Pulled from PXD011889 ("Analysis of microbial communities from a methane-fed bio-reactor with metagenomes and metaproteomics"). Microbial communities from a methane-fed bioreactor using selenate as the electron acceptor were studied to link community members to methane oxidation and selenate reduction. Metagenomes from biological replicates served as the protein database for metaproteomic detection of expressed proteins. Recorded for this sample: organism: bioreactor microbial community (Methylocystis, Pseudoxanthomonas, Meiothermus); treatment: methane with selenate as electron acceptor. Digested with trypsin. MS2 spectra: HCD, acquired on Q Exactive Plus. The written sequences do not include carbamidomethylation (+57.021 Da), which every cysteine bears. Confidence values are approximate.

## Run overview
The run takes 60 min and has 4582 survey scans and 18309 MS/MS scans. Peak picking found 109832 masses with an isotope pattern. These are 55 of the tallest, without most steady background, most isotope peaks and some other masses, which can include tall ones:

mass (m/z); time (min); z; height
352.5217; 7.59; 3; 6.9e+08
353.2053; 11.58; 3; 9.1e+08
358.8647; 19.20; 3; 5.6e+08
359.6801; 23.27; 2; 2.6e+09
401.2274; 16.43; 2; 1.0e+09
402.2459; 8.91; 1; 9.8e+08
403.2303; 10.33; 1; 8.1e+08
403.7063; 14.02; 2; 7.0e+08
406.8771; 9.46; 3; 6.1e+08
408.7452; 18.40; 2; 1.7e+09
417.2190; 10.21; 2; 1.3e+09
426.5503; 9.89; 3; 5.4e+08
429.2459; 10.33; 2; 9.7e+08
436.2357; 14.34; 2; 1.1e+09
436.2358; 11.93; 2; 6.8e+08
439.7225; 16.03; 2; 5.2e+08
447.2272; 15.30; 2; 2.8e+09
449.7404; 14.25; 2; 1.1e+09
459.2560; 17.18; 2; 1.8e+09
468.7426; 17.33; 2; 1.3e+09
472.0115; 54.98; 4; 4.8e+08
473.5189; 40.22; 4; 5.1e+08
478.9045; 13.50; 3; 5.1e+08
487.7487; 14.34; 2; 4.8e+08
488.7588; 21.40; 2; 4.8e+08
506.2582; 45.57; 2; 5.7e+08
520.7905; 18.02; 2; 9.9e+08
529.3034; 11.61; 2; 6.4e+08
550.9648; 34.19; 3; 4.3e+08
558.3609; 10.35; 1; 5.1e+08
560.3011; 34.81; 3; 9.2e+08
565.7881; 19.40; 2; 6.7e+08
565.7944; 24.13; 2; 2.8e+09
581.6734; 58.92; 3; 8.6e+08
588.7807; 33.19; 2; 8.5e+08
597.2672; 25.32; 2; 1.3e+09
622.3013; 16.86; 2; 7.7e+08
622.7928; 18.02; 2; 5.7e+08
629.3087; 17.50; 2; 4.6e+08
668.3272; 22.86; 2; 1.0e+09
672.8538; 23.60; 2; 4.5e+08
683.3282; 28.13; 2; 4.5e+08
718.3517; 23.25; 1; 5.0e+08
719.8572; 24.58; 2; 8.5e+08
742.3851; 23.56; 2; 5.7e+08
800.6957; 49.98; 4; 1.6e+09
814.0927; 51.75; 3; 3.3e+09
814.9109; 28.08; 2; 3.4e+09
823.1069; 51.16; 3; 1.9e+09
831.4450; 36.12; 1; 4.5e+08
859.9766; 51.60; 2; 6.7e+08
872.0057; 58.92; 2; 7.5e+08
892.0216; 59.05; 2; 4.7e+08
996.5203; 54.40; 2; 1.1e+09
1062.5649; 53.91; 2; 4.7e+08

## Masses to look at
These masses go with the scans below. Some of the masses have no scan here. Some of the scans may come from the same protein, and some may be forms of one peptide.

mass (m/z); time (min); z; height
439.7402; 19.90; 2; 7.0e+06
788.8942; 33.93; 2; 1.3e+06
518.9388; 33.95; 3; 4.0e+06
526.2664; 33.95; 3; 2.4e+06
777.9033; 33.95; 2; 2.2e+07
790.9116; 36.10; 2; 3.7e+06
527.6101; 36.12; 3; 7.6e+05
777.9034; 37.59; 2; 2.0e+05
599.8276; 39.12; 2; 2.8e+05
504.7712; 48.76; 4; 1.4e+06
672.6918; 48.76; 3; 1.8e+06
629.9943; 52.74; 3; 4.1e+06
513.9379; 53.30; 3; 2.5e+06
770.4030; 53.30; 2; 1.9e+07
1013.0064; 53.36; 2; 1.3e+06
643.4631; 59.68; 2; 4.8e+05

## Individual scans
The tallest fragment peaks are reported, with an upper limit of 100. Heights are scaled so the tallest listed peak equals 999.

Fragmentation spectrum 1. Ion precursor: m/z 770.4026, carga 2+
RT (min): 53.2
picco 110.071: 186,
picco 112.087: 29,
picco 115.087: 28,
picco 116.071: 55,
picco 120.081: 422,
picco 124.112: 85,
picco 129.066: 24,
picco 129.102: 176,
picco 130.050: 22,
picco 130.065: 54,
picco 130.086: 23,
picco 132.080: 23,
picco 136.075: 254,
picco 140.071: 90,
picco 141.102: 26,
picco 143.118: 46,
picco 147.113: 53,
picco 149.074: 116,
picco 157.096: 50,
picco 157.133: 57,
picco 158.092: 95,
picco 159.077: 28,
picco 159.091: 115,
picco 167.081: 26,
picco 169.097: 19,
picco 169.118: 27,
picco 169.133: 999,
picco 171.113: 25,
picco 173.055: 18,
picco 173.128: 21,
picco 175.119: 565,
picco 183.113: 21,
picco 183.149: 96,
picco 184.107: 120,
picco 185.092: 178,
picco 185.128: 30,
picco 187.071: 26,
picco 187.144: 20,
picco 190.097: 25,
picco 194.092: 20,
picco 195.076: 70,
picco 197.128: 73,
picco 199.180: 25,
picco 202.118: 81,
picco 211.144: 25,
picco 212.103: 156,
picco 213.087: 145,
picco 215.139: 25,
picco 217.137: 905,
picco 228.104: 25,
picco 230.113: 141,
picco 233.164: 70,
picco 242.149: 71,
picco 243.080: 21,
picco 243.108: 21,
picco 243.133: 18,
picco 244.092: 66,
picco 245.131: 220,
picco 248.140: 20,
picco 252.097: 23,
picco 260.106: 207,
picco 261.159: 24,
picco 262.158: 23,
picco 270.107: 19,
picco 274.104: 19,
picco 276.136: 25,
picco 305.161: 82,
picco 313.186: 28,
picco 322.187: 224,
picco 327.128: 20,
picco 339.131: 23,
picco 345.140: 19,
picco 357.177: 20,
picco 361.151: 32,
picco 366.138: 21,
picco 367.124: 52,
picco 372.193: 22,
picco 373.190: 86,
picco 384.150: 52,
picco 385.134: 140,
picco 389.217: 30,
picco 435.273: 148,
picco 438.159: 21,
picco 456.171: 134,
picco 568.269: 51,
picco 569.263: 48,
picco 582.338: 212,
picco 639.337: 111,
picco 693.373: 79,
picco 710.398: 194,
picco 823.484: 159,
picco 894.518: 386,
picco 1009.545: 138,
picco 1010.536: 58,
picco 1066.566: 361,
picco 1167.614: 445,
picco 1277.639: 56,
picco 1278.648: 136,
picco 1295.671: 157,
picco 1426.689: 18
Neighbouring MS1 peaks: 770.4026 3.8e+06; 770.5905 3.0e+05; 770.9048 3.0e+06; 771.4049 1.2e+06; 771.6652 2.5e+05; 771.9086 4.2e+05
Peptide: IMQTGDALQFLFR - 0.99
Source protein: Enoyl-CoA hydratase (fadB_1, A0A9W6GX55, Methylocystis echinoides)
Assigned peaks: 112.087 (immonium R-NH3) | 120.081 (immonium F) | 157.133 (int AL-CO) | 158.092 (y1-NH3) | 159.077 (int TG) | 173.055 (int GD) | 175.119 (y1) | 185.128 (int AL) | 187.071 (int DA) | 202.118 (int QT-CO) | 212.103 (int QT-H2O) | 217.137 (a2) | 230.113 (int QT) | 233.164 (int FL-CO) | 242.149 (int LQ) | 244.092 (int GDA) | 245.131 (b2) | 248.140 (int QF-CO) | 260.106 (int MQ) | 261.159 (int FL) | 274.104 (int TGD) | 276.136 (int QF) | 305.161 (y2-NH3) | 313.186 (int ALQ) | 322.187 (y2) | 345.140 (int TGDA) | 357.177 (int GDAL) | 361.151 (int MQT) | 373.190 (b3) | 389.217 (int LQF) | 435.273 (y3) | 582.338 (y4) | 639.337 (y11-H2O++) | 693.373 (y5-NH3) | 710.398 (y5) | 823.484 (y6) | 894.518 (y7) | 1009.545 (y8) | 1066.566 (y9) | 1167.614 (y10) | 1278.648 (y11-NH3) | 1295.671 (y11)

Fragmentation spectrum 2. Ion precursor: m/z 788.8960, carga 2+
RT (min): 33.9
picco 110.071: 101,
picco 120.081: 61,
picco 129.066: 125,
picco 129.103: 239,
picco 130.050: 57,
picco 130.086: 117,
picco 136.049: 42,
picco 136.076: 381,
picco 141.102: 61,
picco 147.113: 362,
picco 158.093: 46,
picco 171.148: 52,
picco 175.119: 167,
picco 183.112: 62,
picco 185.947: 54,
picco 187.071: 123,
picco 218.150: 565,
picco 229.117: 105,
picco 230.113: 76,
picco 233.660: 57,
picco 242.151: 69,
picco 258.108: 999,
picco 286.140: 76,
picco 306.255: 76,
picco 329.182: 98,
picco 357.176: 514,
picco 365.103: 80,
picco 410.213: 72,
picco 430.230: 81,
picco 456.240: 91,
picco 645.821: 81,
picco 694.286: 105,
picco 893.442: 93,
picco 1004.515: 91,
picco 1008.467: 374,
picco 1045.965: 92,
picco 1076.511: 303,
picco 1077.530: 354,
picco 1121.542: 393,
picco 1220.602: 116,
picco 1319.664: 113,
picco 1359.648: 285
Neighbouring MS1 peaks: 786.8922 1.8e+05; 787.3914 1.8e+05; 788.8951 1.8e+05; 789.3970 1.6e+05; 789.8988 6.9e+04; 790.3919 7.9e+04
Peptide: AGEVVIDAAIDAPDAK with a sodium ion in place of a proton (+21.982 Da); the site is not settled - 0.90
Source protein: Copper chaperone PCu(A)C (LMG27198_18910, A0A9W6GU33, Methylocystis echinoides)
Assigned peaks: 129.066 (b2) | 129.103 (y1-H2O) | 130.086 (y1-NH3) | 147.113 (y1) | 187.071 (int GE) | 218.150 (y2) | 229.117 (int EV) | 230.113 (a3) | 258.108 (b3) | 286.140 (int GEV) | 329.182 (a4) | 357.176 (b4) | 430.230 (y4) | 456.240 (b5) | 893.442 (y9) | 1008.467 (y10) | 1076.511 (b11) | 1121.542 (y11) | 1220.602 (y12) | 1319.664 (y13) | 1359.648 (b14)

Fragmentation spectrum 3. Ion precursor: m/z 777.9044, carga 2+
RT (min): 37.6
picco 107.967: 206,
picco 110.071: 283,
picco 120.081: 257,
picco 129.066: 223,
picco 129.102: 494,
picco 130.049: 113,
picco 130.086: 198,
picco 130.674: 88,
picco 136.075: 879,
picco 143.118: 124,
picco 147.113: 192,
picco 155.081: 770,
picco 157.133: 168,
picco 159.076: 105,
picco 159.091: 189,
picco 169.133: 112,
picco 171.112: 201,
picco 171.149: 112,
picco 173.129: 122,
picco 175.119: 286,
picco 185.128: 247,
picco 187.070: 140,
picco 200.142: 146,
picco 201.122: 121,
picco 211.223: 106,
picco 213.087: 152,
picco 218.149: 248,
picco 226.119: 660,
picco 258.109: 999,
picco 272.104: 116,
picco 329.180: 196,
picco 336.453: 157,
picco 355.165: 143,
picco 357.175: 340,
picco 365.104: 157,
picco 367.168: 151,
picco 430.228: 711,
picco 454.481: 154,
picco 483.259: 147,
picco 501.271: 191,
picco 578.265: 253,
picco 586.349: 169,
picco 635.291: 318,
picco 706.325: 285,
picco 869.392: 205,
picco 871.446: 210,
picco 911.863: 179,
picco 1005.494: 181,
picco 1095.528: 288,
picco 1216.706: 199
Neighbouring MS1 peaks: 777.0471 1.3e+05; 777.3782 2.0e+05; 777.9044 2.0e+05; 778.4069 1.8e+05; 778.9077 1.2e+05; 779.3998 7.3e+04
Against scan 2, this peptide measures about 21.98 Da lighter. Recurring here: that scan's b2, b3, b4, y1, y2 and y4. Moved by the same mass: scan 2's y9 to 871.446.
Peptide: AGEVVIDAAIDAPDAK - 0.99
Source protein: Copper chaperone PCu(A)C (LMG27198_18910, A0A9W6GU33, Methylocystis echinoides)
Assigned peaks: 129.066 (b2) | 129.102 (y1-H2O) | 130.086 (y1-NH3) | 147.113 (y1) | 201.122 (y2-NH3) | 218.149 (y2) | 258.109 (b3) | 329.180 (a4) | 357.175 (b4) | 430.228 (y4) | 483.259 (y5-H2O) | 501.271 (y5) | 871.446 (y9)

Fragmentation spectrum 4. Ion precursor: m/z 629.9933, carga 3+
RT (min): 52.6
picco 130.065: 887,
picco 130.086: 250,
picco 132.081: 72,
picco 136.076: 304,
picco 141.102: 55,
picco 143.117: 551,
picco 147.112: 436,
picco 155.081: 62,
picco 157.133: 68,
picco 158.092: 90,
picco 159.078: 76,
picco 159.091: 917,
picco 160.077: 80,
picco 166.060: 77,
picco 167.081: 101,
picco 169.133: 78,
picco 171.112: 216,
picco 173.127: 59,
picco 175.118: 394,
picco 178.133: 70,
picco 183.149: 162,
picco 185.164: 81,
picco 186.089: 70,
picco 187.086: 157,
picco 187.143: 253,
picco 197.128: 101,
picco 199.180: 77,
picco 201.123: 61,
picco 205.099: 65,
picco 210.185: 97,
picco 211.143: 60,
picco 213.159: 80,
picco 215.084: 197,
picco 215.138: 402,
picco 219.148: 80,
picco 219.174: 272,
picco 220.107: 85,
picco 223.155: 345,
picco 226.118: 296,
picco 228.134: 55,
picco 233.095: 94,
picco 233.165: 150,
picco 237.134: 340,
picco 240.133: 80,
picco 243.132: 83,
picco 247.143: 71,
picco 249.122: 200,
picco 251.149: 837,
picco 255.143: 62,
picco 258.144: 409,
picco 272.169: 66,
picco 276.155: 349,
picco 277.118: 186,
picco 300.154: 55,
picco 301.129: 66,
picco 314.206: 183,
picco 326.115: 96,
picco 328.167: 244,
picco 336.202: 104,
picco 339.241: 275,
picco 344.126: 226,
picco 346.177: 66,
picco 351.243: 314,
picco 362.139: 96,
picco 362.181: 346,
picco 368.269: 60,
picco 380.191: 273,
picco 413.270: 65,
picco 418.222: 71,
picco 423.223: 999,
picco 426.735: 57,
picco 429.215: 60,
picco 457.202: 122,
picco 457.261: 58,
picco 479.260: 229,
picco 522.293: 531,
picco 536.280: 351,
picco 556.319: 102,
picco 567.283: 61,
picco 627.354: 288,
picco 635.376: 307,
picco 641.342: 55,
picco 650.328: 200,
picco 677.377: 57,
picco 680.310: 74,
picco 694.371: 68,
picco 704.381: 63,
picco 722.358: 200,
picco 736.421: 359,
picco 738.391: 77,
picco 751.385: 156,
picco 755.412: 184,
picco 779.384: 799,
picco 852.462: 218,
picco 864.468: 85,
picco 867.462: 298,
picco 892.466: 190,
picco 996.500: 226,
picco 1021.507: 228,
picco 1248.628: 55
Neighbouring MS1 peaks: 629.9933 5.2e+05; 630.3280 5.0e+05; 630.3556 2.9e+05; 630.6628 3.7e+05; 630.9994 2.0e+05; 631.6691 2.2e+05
Peptide: HLEVGWGLEMTLVFEK - 0.99
Source protein: Copper chaperone PCu(A)C (LMG27198_18910, A0A9W6GU33, Methylocystis echinoides)
Assigned peaks: 130.086 (y1-NH3) | 143.117 (int GL-CO) | 147.112 (y1) | 159.091 (immonium W) | 171.112 (int GL) | 185.164 (int LV-CO) | 187.143 (int TL-CO) | 197.128 (int TL-H2O) | 205.099 (int MT-CO) | 213.159 (int LV) | 215.084 (int MT-H2O) | 215.138 (int TL) | 219.148 (int VF-CO) | 223.155 (a2) | 233.095 (int MT) | 240.133 (b4++) | 243.132 (int LE) | 247.143 (int VF) | 249.122 (int FE-CO) | 251.149 (b2) | 258.144 (y2-H2O) | 276.155 (y2) | 277.118 (int FE) | 300.154 (int GLE) | 301.129 (int GWG) | 314.206 (int TLV) | 328.167 (int MTL-H2O) | 344.126 (int EMT-H2O) | 346.177 (int MTL) | 362.139 (int EMT) | 362.181 (b3-H2O) | 380.191 (b3) | 423.223 (y3) | 479.260 (b4) | 522.293 (y4) | 536.280 (b5) | 635.376 (y5) | 722.358 (b6) | 736.421 (y6) | 751.385 (a7) | 779.384 (b7) | 864.468 (a8) | 867.462 (y7) | 892.466 (b8) | 996.500 (y8) | 1021.507 (b9)

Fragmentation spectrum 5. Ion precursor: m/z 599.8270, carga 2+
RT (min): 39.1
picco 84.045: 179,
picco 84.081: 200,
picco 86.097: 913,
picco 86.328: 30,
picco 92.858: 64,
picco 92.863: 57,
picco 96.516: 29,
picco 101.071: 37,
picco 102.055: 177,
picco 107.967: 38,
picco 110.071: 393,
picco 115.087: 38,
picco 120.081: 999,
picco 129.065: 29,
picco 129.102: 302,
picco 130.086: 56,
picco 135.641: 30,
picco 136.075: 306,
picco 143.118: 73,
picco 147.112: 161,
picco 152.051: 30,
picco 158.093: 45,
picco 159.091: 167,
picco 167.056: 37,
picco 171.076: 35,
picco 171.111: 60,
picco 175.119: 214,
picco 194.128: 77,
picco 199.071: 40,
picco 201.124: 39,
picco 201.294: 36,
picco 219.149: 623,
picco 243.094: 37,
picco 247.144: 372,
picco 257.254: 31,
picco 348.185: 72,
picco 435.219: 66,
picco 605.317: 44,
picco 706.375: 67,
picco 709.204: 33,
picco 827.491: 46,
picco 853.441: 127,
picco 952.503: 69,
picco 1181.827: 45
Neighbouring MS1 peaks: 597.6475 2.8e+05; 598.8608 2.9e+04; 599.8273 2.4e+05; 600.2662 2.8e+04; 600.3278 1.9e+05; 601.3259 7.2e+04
Peptide: FVVFTGLSGSGK - 0.99
Source protein: UvrABC system protein A (uvrA, A0A9W6GVN1, Methylocystis echinoides)
Assigned peaks: 84.081 (immonium K-NH3) | 86.097 (immonium L/I) | 120.081 (immonium F) | 129.102 (y1-H2O) | 130.086 (y1-NH3) | 143.118 (int GL-CO) | 147.112 (y1) | 171.111 (int GL) | 201.124 (int LS) | 219.149 (a2) | 247.144 (b2) | 348.185 (y4) | 435.219 (y5) | 605.317 (y7) | 706.375 (y8) | 853.441 (y9) | 952.503 (y10)

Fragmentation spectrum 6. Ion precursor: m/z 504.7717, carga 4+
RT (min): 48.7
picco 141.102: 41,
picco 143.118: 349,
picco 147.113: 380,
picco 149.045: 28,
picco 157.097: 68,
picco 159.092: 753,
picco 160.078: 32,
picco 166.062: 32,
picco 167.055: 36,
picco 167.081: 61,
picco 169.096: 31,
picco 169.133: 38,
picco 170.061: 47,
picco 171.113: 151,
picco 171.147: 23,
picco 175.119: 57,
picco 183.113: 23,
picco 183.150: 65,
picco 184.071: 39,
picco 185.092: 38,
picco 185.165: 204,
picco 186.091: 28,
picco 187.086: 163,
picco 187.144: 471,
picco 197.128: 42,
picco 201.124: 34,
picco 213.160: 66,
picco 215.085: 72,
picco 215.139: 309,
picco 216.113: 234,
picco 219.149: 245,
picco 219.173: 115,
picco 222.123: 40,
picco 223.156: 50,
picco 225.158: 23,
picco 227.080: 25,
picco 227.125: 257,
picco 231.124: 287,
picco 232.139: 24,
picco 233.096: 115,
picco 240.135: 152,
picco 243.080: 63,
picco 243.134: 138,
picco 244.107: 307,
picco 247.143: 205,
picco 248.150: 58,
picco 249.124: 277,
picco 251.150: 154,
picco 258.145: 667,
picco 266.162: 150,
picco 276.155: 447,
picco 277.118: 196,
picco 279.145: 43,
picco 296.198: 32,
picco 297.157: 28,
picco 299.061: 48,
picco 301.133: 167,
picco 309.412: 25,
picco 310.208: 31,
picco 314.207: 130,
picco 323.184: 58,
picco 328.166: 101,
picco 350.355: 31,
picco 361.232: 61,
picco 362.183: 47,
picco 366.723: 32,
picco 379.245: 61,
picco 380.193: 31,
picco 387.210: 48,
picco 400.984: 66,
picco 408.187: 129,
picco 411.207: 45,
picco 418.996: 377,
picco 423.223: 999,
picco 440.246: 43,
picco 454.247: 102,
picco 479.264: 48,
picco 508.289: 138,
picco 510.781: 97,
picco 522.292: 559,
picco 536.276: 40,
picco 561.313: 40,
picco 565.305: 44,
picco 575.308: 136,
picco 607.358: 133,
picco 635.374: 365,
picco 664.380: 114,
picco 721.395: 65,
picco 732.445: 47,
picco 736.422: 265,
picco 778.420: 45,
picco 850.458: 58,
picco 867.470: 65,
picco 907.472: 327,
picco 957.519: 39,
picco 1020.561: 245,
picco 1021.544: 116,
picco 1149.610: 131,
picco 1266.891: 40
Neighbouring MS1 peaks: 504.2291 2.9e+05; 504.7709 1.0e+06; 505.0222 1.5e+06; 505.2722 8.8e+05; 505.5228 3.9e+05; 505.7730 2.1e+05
Compared with scan 4, the neutral mass is about 128.10 Da heavier. Shared peaks include that scan's y1, y2, y3, y4, y5, y6 and y7. Shifted by that mass: scan 4's b2 to 379.245 (b3 here), b3 to 508.289 (b4 here), b4 to 607.358 (b5 here), b5 to 664.380 (b6 here), b6 to 850.458 (b7 here).
Peptide: KHLEVGWGLEMTLVFEK - 0.99
Source protein: Copper chaperone PCu(A)C (LMG27198_18910, A0A9W6GU33, Methylocystis echinoides)
Assigned peaks: 143.118 (int GL-CO) | 147.113 (y1) | 157.097 (int VG) | 159.092 (immonium W) | 171.113 (int GL) | 185.165 (int LV-CO) | 187.144 (int TL-CO) | 197.128 (int TL-H2O) | 213.160 (int LV) | 215.085 (int MT-H2O) | 215.139 (int TL) | 216.113 (int GW-CO) | 219.149 (int VF-CO) | 223.156 (int HL-CO) | 233.096 (int MT) | 243.134 (int LE) | 244.107 (int GW) | 247.143 (int VF) | 248.150 (b2-H2O) | 249.124 (int FE-CO) | 251.150 (int HL) | 258.145 (y2-H2O) | 266.162 (b2) | 276.155 (y2) | 277.118 (int FE) | 296.198 (int TLV-H2O) | 314.207 (int TLV) | 361.232 (b3-H2O) | 362.183 (int HLE-H2O) | 379.245 (b3) | 380.193 (int HLE) | 423.223 (y3) | 454.247 (b8++) | 479.264 (int HLEV) | 508.289 (b4) | 510.781 (b9++) | 522.292 (y4) | 575.308 (b10++) | 607.358 (b5) | 635.374 (y5) | 664.380 (b6) | 736.422 (y6) | 850.458 (b7) | 867.470 (y7) | 907.472 (b8) | 1020.561 (b9) | 1149.610 (b10)

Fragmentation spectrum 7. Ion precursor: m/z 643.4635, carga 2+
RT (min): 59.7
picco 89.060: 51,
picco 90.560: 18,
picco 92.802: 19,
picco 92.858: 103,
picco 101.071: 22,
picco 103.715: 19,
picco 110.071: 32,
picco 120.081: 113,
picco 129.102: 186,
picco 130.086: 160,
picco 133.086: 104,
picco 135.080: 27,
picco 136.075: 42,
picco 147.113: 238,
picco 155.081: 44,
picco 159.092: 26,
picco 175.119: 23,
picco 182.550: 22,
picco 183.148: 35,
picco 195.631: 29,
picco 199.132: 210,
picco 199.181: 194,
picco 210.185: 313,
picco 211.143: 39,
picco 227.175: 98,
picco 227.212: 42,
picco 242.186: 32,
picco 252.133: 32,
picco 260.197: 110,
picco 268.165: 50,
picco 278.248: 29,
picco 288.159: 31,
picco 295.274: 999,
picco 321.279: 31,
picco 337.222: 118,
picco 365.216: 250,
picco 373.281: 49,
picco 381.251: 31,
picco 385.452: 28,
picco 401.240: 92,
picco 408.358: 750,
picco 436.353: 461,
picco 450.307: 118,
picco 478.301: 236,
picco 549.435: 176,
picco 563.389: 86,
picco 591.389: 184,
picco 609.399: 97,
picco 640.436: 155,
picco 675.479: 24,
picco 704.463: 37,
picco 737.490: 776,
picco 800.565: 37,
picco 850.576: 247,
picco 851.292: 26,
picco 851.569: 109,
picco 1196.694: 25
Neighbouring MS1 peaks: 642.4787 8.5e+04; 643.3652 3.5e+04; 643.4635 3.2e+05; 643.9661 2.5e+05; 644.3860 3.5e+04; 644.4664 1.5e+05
Peptide: unassigned

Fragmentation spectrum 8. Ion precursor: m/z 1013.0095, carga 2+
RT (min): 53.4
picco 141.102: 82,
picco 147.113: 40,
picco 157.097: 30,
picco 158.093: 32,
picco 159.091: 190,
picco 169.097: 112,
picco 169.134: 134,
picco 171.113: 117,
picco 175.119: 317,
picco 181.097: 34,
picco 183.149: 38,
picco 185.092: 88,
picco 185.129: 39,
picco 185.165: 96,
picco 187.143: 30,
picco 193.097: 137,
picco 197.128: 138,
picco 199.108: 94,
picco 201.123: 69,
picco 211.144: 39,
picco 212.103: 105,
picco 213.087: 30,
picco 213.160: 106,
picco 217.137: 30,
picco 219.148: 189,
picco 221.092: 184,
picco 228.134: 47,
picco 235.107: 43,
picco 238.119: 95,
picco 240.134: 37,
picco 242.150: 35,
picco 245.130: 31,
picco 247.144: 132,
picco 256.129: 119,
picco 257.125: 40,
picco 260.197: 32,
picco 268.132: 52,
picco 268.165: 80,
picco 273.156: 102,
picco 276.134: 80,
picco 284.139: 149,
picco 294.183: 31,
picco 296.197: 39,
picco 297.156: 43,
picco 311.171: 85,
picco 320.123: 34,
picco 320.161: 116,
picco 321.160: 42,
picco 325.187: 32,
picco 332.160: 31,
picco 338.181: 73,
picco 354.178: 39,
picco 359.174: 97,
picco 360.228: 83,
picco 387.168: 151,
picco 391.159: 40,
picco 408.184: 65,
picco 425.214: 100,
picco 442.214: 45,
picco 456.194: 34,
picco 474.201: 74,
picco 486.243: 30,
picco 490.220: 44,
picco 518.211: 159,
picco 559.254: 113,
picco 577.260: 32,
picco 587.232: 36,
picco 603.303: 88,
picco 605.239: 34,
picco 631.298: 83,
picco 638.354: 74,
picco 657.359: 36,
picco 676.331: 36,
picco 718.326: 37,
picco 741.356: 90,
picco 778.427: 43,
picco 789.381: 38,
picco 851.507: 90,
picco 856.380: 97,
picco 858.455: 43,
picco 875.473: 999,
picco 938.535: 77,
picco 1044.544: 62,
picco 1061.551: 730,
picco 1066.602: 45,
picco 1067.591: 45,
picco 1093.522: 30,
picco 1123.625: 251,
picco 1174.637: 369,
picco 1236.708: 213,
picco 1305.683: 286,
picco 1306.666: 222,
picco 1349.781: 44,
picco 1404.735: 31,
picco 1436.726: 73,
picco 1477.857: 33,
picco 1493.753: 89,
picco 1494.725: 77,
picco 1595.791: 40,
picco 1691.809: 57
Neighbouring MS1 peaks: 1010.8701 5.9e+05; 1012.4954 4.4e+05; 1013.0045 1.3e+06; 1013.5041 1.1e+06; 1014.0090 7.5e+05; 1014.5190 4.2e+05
Peptide: VFSPTGMMIWPAANAIYR - 0.99
Source protein: a variant or close relative of Enoyl-CoA hydratase (fadB_1, A0A9W6GX55, Methylocystis echinoides)
Assigned peaks: 158.093 (y1-NH3) | 159.091 (immonium W) | 175.119 (y1) | 219.148 (a2) | 238.119 (int PTG-H2O) | 240.134 (int PAA) | 247.144 (b2) | 256.129 (int PTG) | 257.125 (int AAN) | 321.160 (y2-NH3) | 332.160 (int FSP) | 338.181 (y2) | 354.178 (int PAAN) | 387.168 (int PTGM) | 425.214 (int PAANA) | 518.211 (int PTGMM) | 631.298 (int PTGMMI) | 778.427 (y7) | 789.381 (y14-NH3++) | 858.455 (y8-NH3) | 875.473 (y8) | 1061.551 (y9) | 1174.637 (y10) | 1305.683 (y11) | 1436.726 (y12) | 1493.753 (y13)

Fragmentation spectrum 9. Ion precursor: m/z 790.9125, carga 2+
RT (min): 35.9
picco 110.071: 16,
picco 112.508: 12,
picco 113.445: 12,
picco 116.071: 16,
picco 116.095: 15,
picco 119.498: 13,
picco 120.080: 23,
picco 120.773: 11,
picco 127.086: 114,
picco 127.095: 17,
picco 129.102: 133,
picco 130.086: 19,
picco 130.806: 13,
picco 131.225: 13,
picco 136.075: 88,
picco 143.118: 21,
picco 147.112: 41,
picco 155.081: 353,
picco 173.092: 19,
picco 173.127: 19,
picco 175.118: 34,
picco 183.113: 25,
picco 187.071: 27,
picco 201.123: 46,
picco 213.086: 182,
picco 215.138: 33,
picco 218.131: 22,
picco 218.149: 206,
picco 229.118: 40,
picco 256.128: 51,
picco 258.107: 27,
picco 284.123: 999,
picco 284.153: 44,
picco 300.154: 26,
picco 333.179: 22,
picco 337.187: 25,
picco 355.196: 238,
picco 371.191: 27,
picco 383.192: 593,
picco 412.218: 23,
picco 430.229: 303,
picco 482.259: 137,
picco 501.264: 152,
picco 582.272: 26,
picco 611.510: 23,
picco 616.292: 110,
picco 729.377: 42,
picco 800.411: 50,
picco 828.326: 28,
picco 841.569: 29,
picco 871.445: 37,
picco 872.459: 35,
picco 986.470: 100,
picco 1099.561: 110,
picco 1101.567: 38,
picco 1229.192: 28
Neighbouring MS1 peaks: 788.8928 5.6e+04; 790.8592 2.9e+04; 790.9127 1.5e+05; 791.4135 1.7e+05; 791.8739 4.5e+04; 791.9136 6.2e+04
Against scan 3, the neutral mass is about 26.02 Da heavier. The peaks in common include that scan's y1, y2, y4, y5 and y9. Shifted by that mass: that scan's b2 to 155.081, b3 to 284.123, b4 to 383.192.
Peptide: (+26)-AGEVVIDAAIDAPDAK - 0.90
Source protein: Copper chaperone PCu(A)C (LMG27198_18910, A0A9W6GU33, Methylocystis echinoides)
Assigned peaks: 127.086 (a2) | 129.102 (y1-H2O) | 130.086 (y1-NH3) | 147.112 (y1) | 155.081 (b2) | 187.071 (int GE) | 201.123 (y2-NH3) | 213.086 (int PD) | 218.149 (y2) | 229.118 (int EV) | 256.128 (a3) | 258.107 (int DAA) | 284.123 (b3) | 300.154 (int IDA) | 333.179 (y3) | 355.196 (a4) | 371.191 (int IDAA) | 383.192 (b4) | 412.218 (y4-H2O) | 430.229 (y4) | 482.259 (b5) | 501.264 (y5) | 616.292 (y6) | 729.377 (y7) | 800.411 (y8) | 871.445 (y9) | 986.470 (y10) | 1099.561 (y11)

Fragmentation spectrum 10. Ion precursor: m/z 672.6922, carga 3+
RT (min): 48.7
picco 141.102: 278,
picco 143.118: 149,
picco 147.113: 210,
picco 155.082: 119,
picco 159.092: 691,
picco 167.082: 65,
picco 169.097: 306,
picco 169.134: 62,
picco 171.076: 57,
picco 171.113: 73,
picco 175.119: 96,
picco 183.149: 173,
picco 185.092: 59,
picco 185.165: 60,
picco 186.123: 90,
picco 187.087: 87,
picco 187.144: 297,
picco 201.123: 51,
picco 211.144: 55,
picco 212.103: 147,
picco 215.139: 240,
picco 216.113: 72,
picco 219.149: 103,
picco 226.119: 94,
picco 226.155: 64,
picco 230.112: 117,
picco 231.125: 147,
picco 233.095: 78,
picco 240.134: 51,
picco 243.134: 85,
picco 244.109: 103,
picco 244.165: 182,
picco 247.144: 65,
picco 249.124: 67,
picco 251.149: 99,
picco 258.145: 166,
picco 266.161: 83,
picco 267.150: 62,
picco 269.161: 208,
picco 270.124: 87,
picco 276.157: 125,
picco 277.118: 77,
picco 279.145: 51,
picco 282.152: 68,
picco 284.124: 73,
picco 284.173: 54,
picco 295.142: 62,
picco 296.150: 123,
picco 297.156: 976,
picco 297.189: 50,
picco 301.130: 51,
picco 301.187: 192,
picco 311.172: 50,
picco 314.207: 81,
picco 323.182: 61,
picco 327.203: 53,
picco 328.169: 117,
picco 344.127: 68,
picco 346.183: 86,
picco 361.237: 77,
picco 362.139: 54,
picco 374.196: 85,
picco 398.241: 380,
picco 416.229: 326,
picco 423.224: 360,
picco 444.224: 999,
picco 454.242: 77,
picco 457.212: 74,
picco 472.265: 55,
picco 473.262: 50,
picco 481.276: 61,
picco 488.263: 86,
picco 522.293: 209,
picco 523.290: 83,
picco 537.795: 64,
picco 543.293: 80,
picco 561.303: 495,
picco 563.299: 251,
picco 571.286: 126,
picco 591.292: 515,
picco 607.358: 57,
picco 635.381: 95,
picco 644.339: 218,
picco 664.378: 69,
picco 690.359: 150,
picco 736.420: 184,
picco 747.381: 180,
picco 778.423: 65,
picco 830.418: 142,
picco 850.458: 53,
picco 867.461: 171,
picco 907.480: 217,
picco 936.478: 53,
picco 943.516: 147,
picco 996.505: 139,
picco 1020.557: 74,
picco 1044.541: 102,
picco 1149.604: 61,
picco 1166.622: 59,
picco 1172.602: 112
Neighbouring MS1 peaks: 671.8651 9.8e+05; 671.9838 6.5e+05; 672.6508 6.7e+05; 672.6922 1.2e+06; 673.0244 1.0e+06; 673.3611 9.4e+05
The same neutral mass as scan 6, at another charge and at about the same time. Shared peaks include that scan's b10, y1, y2, y3, y4, y5, y6 and y7.
Peptide: KHLEVGWGLEMTLVFEK - 0.99
Source protein: Copper chaperone PCu(A)C (LMG27198_18910, A0A9W6GU33, Methylocystis echinoides)
Assigned peaks: 147.113 (y1) | 159.092 (immonium W) | 258.145 (y2-H2O) | 266.161 (b2) | 276.157 (y2) | 301.130 (int GWG) | 314.207 (int TLV) | 344.127 (int EMT-H2O) | 361.237 (b3-H2O) | 362.139 (int EMT) | 423.224 (y3) | 454.242 (b8++) | 522.293 (y4) | 607.358 (b5) | 635.381 (y5) | 664.378 (b6) | 736.420 (y6) | 850.458 (b7) | 867.461 (y7) | 907.480 (b8) | 996.505 (y8) | 1020.557 (b9) | 1149.604 (b10) | 1166.622 (y10)

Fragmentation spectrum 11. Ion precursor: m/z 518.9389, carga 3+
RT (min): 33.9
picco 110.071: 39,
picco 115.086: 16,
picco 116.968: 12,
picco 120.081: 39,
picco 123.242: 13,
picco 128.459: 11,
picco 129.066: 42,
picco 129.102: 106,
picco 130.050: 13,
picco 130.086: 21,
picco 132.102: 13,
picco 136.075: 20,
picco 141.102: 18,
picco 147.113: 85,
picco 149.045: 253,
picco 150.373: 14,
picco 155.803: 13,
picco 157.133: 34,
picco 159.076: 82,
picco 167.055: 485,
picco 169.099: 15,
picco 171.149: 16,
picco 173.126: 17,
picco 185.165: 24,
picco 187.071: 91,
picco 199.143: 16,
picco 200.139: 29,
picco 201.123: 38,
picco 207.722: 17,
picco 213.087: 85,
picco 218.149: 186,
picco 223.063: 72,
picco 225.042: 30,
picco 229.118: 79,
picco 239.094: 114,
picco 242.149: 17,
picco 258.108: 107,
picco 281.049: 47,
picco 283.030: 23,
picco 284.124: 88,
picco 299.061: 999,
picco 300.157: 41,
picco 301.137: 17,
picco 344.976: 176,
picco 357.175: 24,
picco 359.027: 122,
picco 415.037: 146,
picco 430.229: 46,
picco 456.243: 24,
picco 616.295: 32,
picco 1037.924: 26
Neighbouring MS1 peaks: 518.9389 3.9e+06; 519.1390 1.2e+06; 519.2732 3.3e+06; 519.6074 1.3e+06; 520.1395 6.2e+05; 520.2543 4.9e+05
The same neutral mass as scan 3, in a different charge state, but 4 min earlier. Recurring here: that scan's b2, b3, b4, y1, y2 and y4.
Peptide: AGEVVIDAAIDAPDAK - 0.90
Source protein: Copper chaperone PCu(A)C (LMG27198_18910, A0A9W6GU33, Methylocystis echinoides)
Assigned peaks: 129.066 (b2) | 129.102 (y1-H2O) | 130.086 (y1-NH3) | 147.113 (y1) | 200.139 (y2-H2O) | 201.123 (y2-NH3) | 218.149 (y2) | 258.108 (b3) | 357.175 (b4) | 430.229 (y4) | 456.243 (b5) | 616.295 (y6)

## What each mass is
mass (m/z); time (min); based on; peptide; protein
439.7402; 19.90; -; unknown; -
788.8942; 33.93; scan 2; AGEVVIDAAIDAPDAK plus a sodium ion in place of a proton (+21.982 Da), site not determined; Copper chaperone PCu(A)C (A0A9W6GU33)
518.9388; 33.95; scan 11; AGEVVIDAAIDAPDAK; Copper chaperone PCu(A)C (A0A9W6GU33)
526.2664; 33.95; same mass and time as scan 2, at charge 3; AGEVVIDAAIDAPDAK and a sodium ion in place of a proton (+21.982 Da), position not fixed by the fragments; Copper chaperone PCu(A)C (A0A9W6GU33)
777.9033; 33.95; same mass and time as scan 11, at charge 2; AGEVVIDAAIDAPDAK; Copper chaperone PCu(A)C (A0A9W6GU33)
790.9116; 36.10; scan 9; (+26)-AGEVVIDAAIDAPDAK; Copper chaperone PCu(A)C (A0A9W6GU33)
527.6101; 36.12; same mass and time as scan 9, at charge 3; (+26)-AGEVVIDAAIDAPDAK; Copper chaperone PCu(A)C (A0A9W6GU33)
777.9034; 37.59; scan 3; AGEVVIDAAIDAPDAK; Copper chaperone PCu(A)C (A0A9W6GU33)
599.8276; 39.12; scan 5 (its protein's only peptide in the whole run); FVVFTGLSGSGK; uvrA (rests on one peptide)
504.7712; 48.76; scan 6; KHLEVGWGLEMTLVFEK; Copper chaperone PCu(A)C (A0A9W6GU33)
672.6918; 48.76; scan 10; KHLEVGWGLEMTLVFEK; Copper chaperone PCu(A)C (A0A9W6GU33)
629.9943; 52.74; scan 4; HLEVGWGLEMTLVFEK; Copper chaperone PCu(A)C (A0A9W6GU33)
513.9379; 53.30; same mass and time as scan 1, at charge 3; IMQTGDALQFLFR; Enoyl-CoA hydratase (A0A9W6GX55)
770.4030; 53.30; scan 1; IMQTGDALQFLFR; Enoyl-CoA hydratase (A0A9W6GX55)
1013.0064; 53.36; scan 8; VFSPTGMMIWPAANAIYR; a variant or close relative of Enoyl-CoA hydratase (A0A9W6GX55)
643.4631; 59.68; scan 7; unknown; -

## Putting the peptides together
- Scans 1 and 8: 2 peptides of Enoyl-CoA hydratase (fadB_1, A0A9W6GX55, Methylocystis echinoides) or of its close relatives.
- Scans 2, 3, 4, 6, 9, 10 and 11: 3 peptides of Copper chaperone PCu(A)C (LMG27198_18910, A0A9W6GU33, Methylocystis echinoides). These scans cover residues 121-153 of its 202 residues.